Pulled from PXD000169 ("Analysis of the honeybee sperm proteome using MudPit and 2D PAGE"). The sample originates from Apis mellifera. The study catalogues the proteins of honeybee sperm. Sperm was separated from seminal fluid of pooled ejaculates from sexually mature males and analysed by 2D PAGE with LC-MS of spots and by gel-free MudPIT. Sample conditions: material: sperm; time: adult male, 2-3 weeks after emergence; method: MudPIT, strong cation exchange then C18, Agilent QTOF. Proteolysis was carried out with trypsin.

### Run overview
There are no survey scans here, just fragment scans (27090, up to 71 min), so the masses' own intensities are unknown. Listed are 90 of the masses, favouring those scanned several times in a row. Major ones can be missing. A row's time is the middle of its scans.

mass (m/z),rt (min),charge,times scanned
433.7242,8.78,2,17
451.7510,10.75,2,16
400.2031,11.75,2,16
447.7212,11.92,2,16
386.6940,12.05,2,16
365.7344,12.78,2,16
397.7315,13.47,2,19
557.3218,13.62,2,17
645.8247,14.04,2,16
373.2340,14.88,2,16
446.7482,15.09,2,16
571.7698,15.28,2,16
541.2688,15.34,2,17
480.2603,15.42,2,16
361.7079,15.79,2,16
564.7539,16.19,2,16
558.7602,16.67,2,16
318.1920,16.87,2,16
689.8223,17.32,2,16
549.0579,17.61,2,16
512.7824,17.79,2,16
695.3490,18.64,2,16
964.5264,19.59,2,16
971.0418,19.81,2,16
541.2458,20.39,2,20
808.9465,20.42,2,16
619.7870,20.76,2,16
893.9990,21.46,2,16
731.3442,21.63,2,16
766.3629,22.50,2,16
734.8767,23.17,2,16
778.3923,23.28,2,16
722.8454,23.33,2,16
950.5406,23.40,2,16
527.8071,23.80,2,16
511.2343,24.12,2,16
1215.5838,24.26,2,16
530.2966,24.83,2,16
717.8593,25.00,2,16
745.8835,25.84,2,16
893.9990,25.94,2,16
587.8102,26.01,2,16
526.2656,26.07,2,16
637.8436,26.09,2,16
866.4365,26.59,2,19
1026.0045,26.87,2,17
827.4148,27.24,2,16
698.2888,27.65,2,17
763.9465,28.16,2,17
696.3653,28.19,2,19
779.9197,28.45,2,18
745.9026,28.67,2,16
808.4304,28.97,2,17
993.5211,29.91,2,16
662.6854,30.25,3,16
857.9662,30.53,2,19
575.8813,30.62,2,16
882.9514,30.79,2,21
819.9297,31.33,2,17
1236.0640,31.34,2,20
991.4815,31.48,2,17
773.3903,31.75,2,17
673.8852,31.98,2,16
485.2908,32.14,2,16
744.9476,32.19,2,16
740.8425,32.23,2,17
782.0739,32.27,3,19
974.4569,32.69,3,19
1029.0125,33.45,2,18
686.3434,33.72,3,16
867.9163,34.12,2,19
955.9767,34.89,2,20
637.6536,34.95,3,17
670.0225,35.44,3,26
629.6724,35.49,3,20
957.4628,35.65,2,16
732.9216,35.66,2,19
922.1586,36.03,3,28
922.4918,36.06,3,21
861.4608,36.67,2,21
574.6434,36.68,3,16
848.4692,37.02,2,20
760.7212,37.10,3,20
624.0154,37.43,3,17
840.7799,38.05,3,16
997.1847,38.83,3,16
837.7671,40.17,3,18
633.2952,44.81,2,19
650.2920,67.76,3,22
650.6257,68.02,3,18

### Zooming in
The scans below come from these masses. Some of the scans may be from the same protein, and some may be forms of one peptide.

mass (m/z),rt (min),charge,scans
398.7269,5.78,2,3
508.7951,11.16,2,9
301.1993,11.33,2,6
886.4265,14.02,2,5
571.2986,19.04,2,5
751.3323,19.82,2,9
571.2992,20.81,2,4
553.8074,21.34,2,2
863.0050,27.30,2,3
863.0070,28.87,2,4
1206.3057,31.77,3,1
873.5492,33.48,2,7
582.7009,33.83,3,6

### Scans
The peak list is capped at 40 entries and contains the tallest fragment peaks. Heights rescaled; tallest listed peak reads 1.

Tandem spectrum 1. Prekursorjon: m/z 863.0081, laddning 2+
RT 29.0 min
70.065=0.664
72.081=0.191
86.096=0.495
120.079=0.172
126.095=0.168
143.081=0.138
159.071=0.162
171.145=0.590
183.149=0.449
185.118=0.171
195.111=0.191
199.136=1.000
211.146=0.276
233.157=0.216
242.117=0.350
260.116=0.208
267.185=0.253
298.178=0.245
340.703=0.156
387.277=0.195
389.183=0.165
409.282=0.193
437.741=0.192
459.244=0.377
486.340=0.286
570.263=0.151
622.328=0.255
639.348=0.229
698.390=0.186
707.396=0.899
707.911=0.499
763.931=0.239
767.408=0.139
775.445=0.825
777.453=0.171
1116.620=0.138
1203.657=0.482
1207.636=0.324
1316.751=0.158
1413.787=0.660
Assignment: VVLPLSGGNIGTMVLVR (prob. 99%)
Labelled peaks: 70.065 P immonium | 72.081 V immonium | 86.096 L/I immonium | 171.145 a2 | 183.149 int LP-CO | 211.146 int LP | 298.178 int PLS | 387.277 y3 | 389.183 int GTMV | 409.282 b4 | 486.340 y4 | 698.390 y14-H2O^2 | 707.396 y14^2 | 763.931 y15^2 | 775.445 y7 | 1116.620 y11 | 1203.657 y12 | 1316.751 y13 | 1413.787 y14

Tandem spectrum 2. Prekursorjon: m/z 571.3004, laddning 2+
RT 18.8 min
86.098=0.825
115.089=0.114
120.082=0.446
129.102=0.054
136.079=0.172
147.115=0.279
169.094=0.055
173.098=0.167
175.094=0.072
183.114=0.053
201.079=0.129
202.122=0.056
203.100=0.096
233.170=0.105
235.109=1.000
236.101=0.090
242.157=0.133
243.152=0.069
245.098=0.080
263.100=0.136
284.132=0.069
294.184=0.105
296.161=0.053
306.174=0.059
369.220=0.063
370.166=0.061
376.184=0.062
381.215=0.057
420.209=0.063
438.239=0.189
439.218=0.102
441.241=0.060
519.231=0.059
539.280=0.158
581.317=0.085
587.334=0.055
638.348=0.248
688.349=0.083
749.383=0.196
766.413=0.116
Assignment: DFLQVTGSFK (prob. 99%)
Labelled peaks: 86.098 L/I immonium | 120.082 F immonium | 129.102 y1-H2O | 147.115 y1 | 235.109 a2 | 245.098 b2-H2O | 263.100 b2 | 294.184 y2 | 376.184 b3 | 381.215 y3 | 420.209 y4-H2O | 438.239 y4 | 539.280 y5 | 638.348 y6 | 749.383 y7-NH3 | 766.413 y7

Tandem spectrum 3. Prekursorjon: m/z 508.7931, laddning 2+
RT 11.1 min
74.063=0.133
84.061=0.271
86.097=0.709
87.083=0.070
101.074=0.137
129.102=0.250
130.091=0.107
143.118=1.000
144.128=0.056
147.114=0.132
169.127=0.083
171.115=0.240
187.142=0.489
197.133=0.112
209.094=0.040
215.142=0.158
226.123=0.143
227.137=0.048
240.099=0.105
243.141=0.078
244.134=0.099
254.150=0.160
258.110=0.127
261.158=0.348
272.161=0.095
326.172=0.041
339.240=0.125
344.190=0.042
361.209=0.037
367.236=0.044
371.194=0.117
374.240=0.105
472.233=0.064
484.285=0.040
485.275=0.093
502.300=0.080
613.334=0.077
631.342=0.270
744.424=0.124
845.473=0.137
Assignment: none found

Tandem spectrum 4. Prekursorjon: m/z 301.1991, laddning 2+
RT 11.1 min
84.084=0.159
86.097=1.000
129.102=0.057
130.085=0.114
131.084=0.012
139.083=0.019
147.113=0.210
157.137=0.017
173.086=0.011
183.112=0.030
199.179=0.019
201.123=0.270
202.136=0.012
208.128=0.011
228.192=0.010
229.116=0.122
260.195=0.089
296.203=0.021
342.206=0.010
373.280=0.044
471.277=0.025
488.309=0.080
Assignment: none found

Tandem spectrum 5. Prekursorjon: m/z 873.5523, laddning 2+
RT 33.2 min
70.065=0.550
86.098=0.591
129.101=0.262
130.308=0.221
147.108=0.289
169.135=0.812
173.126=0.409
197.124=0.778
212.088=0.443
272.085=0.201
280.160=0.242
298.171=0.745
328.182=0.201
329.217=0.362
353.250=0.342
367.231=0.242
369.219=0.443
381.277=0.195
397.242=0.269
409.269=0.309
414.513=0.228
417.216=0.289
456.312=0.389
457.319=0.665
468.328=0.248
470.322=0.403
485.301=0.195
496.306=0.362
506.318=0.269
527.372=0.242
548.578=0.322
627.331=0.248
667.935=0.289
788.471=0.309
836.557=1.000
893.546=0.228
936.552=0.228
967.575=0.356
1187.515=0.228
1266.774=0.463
Assignment: LGIPVTVVMPVIAPVIK (prob. 90%)
Labelled peaks: 70.065 P immonium | 86.098 L/I immonium | 129.101 y1-H2O | 147.108 y1 | 280.160 int PVT-H2O | 298.171 int PVT | 367.231 int GIPV | 397.242 int PVTV | 456.312 y4 | 496.306 int PVTVV | 527.372 y5 | 788.471 y15^2 | 836.557 y8 | 967.575 y9 | 1266.774 y12

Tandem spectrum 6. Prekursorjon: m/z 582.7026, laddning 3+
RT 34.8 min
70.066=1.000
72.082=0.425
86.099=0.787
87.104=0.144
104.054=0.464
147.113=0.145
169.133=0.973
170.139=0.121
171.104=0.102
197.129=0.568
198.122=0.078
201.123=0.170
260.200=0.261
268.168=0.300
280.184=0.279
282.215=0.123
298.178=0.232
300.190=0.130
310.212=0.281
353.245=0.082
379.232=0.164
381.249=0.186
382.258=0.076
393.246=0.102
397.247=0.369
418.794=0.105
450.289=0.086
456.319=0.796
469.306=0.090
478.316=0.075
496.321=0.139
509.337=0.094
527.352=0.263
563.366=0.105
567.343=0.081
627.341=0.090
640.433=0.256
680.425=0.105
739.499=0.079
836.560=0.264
The same neutral mass as scan 5, in a different charge state, but 2 min later. Shared peaks include that scan's y1, y4 and y8.
Assignment: LGIPVTVVMPVIAPVIK (prob. 98%)
Labelled peaks: 70.066 P immonium | 72.082 V immonium | 86.099 L/I immonium | 87.104 L/I immonium iso1 | 104.054 M immonium | 147.113 y1 | 169.133 int PV-CO | 170.139 int PV-CO iso1 | 197.129 int PV | 201.123 int VT | 260.200 y2 | 268.168 int GIP | 298.178 int PVT | 300.190 int VTV | 310.212 int IPV | 381.249 b4 | 382.258 b4 iso1 | 397.247 int PVTV | 418.794 y8^2 | 456.319 y4 | 527.352 y5 | 563.366 b6-H2O | 640.433 y6 | 680.425 b7 | 739.499 y7 | 836.560 y8

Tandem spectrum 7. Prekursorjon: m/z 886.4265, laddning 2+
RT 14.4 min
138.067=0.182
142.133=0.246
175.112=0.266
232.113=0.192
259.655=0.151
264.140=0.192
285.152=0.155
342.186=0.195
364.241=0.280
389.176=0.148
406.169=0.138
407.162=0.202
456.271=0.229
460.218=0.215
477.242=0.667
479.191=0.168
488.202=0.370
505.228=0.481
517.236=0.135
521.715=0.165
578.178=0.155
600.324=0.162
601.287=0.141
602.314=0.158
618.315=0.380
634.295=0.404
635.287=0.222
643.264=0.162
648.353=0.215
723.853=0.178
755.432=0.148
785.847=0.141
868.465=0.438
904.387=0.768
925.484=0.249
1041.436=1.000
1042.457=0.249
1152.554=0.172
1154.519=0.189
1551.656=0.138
Assignment: YGANVIIHGPDMEEAR (prob. 90%)
Labelled peaks: 175.112 y1 | 264.140 a3 | 285.152 int ANV | 406.169 b4 | 407.162 int HGPD | 477.242 a5 | 488.202 b5-NH3 | 505.228 b5 | 600.324 b6-H2O | 601.287 b6-NH3 | 618.315 b6 | 634.295 y11^2 | 635.287 y5 | 868.465 b8 | 904.387 y8 | 925.484 b9 | 1041.436 y9 | 1042.457 y9 iso1 | 1154.519 y10

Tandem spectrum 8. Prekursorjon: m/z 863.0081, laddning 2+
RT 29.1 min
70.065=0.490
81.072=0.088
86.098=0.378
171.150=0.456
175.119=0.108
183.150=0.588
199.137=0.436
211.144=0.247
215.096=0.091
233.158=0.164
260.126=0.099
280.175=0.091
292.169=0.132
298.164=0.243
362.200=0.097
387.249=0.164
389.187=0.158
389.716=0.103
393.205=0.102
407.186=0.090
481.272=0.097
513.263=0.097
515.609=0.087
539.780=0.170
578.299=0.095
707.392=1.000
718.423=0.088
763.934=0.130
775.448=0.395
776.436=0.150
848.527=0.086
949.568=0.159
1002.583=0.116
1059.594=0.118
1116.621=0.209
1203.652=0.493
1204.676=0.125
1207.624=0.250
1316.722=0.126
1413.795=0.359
The same precursor as scan 1 and at about the same time. Recurring here: that scan's y7, y11, y12, y13, y14, y14^2 and y15^2.
Assignment: VVLPLSGGNIGTMVLVR (prob. 99%)
Labelled peaks: 70.065 P immonium | 86.098 L/I immonium | 171.150 a2 | 175.119 y1 | 183.150 int LP-CO | 199.137 b2 | 211.144 int LP | 389.187 int GTMV | 707.392 y14^2 | 718.423 y6 | 763.934 y15^2 | 775.448 y7 | 1002.583 y9 | 1059.594 y10 | 1116.621 y11 | 1203.652 y12 | 1316.722 y13 | 1413.795 y14

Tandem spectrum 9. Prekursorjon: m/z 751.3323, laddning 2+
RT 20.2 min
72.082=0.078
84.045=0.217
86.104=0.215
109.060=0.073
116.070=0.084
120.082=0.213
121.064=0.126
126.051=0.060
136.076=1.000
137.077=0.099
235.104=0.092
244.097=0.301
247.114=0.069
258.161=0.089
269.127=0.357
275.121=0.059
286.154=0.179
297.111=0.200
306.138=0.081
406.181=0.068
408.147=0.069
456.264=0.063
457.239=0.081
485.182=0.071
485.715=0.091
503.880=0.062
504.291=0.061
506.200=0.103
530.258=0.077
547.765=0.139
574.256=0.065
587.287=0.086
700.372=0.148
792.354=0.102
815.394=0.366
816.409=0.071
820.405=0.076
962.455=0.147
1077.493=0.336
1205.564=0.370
Assignment: ERPGFIDFDQYD (prob. 99%)
Labelled peaks: 84.045 E-H2O immonium | 120.082 F immonium | 136.076 Y immonium | 137.077 Y immonium iso1 | 258.161 a2 | 269.127 b2-NH3 | 286.154 b2 | 297.111 y2 | 408.147 y3-NH3 | 530.258 b9-H2O^2 | 587.287 b5 | 700.372 b6 | 815.394 b7 | 816.409 b7 iso1 | 962.455 b8 | 1077.493 b9 | 1205.564 b10

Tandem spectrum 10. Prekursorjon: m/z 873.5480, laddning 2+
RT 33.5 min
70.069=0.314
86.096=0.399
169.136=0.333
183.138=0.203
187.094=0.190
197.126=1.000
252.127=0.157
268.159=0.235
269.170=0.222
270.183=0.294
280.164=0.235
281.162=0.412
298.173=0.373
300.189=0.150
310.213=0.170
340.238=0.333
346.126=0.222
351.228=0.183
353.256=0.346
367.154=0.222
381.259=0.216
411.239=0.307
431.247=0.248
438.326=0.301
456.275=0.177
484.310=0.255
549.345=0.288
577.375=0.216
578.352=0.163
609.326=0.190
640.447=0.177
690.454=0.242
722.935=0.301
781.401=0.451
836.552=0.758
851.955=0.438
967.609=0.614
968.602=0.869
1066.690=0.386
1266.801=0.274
Assignment: LGIPVTVVMPVIAPVIK (prob. 90%)
Labelled peaks: 86.096 L/I immonium | 310.213 int IPV | 353.256 a4 | 381.259 b4 | 484.310 y9^2 | 577.375 int PVIAPV | 640.447 y6 | 967.609 y9 | 1066.690 y10 | 1266.801 y12

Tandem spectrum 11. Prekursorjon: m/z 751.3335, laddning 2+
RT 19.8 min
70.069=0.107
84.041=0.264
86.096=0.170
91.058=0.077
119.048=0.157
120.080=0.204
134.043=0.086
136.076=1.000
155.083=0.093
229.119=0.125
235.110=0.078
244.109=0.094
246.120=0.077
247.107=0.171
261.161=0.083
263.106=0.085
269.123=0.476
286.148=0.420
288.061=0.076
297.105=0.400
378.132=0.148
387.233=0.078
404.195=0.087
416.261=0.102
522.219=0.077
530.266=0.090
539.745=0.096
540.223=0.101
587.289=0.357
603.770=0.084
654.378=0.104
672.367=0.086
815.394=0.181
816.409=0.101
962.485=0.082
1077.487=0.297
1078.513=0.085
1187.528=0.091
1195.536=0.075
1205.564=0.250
Same precursor as scan 9 and at about the same time. Recurring here: scan 9's b2, b5, b7, b9 and y2.
Assignment: ERPGFIDFDQYD (prob. 99%)
Labelled peaks: 84.041 E-H2O immonium | 86.096 L/I immonium | 120.080 F immonium | 134.043 y1 | 136.076 Y immonium | 155.083 int PG | 229.119 int ID | 261.161 int FI | 269.123 b2-NH3 | 286.148 b2 | 297.105 y2 | 378.132 int DFD | 587.289 b5 | 815.394 b7 | 816.409 b7 iso1 | 1077.487 b9 | 1187.528 b10-H2O

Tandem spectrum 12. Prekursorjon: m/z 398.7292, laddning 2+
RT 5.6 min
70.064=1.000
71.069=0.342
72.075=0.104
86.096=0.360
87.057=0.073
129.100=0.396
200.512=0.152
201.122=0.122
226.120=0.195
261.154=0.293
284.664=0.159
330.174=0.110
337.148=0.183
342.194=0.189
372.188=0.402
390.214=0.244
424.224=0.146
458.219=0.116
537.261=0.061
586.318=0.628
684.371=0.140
Assignment: no reliable match

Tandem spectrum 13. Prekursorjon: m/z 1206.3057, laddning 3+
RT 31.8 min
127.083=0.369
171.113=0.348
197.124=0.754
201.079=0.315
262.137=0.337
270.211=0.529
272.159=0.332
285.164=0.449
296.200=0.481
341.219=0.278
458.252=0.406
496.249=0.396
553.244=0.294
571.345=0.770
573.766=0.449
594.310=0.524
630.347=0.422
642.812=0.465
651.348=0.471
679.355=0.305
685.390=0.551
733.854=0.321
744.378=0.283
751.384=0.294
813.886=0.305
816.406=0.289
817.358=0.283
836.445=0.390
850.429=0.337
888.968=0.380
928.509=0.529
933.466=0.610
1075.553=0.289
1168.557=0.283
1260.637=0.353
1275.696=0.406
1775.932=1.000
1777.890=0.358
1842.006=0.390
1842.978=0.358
Assignment: AGRPTYTSVGPTLAEGLAVPVVGYNAFATANPLVDK (prob. 90%)
Labelled peaks: 171.113 int GL | 197.124 int VP | 262.137 y2 | 285.164 b3 | 296.200 int VPV | 341.219 int GLAV | 458.252 b9-H2O^2 | 571.345 y5 | 642.812 b13-NH3^2 | 651.348 b13^2 | 685.390 y6 | 751.384 b15^2 | 816.406 b8-H2O | 817.358 b8-NH3 | 836.445 b17^2 | 928.509 y9 | 933.466 b9 | 1075.553 y10 | 1260.637 y12 | 1775.932 y17 | 1842.006 b19

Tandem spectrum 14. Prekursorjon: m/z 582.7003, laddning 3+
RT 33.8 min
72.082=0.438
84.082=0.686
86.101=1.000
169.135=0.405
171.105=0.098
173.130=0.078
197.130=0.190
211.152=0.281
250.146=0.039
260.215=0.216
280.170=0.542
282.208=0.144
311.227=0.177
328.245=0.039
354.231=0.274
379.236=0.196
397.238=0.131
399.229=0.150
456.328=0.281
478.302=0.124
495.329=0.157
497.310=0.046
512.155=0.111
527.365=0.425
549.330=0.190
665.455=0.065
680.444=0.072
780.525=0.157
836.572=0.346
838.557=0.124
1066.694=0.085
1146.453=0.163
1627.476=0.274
Same precursor as scan 6. Recurring here: that scan's y4, y5 and y8.
Assignment: LGIPVTVVMPVIAPVIK (prob. 90%)
Labelled peaks: 72.082 V immonium | 84.082 K-NH3 immonium | 86.101 L/I immonium | 456.328 y4 | 527.365 y5 | 680.444 b7 | 836.572 y8 | 1066.694 y10

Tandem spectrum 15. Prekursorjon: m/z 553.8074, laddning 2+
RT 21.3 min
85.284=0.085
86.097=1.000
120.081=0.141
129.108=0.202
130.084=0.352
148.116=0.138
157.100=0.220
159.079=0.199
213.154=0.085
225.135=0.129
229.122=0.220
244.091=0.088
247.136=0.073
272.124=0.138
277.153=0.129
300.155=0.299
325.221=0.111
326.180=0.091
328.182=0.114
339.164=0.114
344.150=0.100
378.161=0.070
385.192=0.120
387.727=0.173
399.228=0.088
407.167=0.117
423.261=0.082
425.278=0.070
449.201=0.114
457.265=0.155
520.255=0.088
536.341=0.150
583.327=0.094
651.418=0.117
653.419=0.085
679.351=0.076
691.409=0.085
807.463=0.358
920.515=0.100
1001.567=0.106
Assignment: DAIGVDLYLK (prob. 99%)
Labelled peaks: 86.097 L/I immonium | 130.084 y1-NH3 | 157.100 int GV | 159.079 a2 | 229.122 int DL | 272.124 int GVD | 277.153 int LY | 300.155 b3 | 326.180 y5^2 | 328.182 int VDL | 339.164 b4-H2O | 423.261 y3 | 536.341 y4 | 807.463 y7 | 920.515 y8

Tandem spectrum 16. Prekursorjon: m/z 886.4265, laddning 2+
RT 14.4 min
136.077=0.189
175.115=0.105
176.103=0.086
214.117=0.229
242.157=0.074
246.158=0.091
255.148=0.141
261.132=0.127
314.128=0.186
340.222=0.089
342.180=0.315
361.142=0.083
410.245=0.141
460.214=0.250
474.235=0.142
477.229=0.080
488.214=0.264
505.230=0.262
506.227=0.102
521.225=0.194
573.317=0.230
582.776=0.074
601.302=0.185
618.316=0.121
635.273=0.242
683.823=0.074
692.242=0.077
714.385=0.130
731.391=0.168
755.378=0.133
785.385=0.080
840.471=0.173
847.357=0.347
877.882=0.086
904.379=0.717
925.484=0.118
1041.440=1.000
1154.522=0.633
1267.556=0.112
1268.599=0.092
The same precursor as scan 7 and at about the same time. Recurring here: scan 7's b5, b6, b9, y1, y5, y8, y9 and y10.
Assignment: YGANVIIHGPDMEEAR (prob. 99%)
Labelled peaks: 136.077 Y immonium | 175.115 y1 | 214.117 int NV | 246.158 y2 | 342.180 int GANV | 488.214 b5-NH3 | 505.230 b5 | 506.227 b5 iso1 | 521.225 y9^2 | 601.302 b6-NH3 | 618.316 b6 | 635.273 y5 | 683.823 y12^2 | 714.385 b7-NH3 | 731.391 b7 | 847.357 y7 | 877.882 p-NH3^2 | 904.379 y8 | 925.484 b9 | 1041.440 y9 | 1154.522 y10 | 1267.556 y11 | 1268.599 b12

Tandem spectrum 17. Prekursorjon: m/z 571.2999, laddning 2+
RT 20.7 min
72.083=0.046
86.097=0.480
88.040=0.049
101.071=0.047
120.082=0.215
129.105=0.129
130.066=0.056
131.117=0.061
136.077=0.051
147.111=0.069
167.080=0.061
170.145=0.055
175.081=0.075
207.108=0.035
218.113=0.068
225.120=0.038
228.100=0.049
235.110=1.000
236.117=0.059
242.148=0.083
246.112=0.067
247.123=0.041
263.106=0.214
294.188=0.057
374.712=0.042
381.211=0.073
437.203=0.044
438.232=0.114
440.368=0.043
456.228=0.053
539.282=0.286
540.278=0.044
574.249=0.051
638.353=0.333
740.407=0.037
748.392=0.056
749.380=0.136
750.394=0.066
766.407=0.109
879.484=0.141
The same precursor as scan 2, but 2 min later. Shared peaks include scan 2's b2, y1, y2, y3, y4, y5, y6 and y7.
Assignment: DFLQVTGSFK (prob. 99%)
Labelled peaks: 72.083 V immonium | 86.097 L/I immonium | 88.040 a1 | 101.071 Q immonium | 120.082 F immonium | 129.105 y1-H2O | 147.111 y1 | 228.100 int TGS-H2O | 235.110 a2 | 236.117 a2 iso1 | 242.148 int LQ | 246.112 int TGS | 263.106 b2 | 294.188 y2 | 374.712 y7-H2O^2 | 381.211 y3 | 438.232 y4 | 539.282 y5 | 540.278 y5 iso1 | 638.353 y6 | 748.392 y7-H2O | 749.380 y7-NH3 | 750.394 y7-NH3 iso1 | 766.407 y7 | 879.484 y8

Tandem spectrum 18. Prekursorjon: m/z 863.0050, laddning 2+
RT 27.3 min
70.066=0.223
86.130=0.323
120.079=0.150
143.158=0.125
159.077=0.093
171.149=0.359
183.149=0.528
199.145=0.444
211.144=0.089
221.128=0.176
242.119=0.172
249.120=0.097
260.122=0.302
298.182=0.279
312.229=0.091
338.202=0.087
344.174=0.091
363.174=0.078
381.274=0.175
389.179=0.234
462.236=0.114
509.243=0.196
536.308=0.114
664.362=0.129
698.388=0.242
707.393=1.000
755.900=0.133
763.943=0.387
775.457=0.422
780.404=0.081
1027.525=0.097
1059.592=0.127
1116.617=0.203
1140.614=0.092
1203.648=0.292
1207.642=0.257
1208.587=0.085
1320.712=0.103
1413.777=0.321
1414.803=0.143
The same precursor as scan 1, but 2 min earlier. Shared peaks include that scan's y7, y11, y12, y14, y14^2 and y15^2.
Assignment: VVLPLSGGNIGTMVLVR (prob. 90%)
Labelled peaks: 70.066 P immonium | 159.077 int GT | 171.149 a2 | 183.149 int LP-CO | 199.145 b2 | 211.144 int LP | 312.229 b3 | 389.179 int GTMV | 698.388 y14-H2O^2 | 707.393 y14^2 | 763.943 y15^2 | 775.457 y7 | 1059.592 y10 | 1116.617 y11 | 1203.648 y12 | 1320.712 b14-H2O | 1413.777 y14 | 1414.803 y14 iso1

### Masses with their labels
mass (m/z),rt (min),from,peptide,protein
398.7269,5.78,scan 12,unknown,-
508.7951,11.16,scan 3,unknown,-
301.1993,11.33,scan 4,unknown,-
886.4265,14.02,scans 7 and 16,YGANVIIHGPDMEEAR,Serine racemase (A0A7M7R311)
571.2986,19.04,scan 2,DFLQVTGSFK,Serine racemase (A0A7M7R311)
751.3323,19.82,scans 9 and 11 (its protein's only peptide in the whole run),ERPGFIDFDQYD,Tetratricopeptide repeat protein 25-like (A0A7M7L588) (rests on one peptide)
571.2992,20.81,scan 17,DFLQVTGSFK,Serine racemase (A0A7M7R311)
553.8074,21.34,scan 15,DAIGVDLYLK,Serine racemase (A0A7M7R311)
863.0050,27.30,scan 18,VVLPLSGGNIGTMVLVR,Serine racemase (A0A7M7R311)
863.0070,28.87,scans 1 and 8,VVLPLSGGNIGTMVLVR,Serine racemase (A0A7M7R311)
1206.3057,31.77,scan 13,AGRPTYTSVGPTLAEGLAVPVVGYNAFATANPLVDK,Serine racemase (A0A7M7R311)
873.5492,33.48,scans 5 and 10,LGIPVTVVMPVIAPVIK,Serine racemase (A0A7M7R311)
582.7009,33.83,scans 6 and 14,LGIPVTVVMPVIAPVIK,Serine racemase (A0A7M7R311)

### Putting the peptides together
- Scans 1, 2, 5, 6, 7, 8, 10, 13, 14, 15, 16, 17 and 18: 6 peptides of Serine racemase (409058, A0A7M7R311). These scans cover residues 94-103, 105-114, 153-169, 176-191, 278-313 and 361-377 of its 475 residues.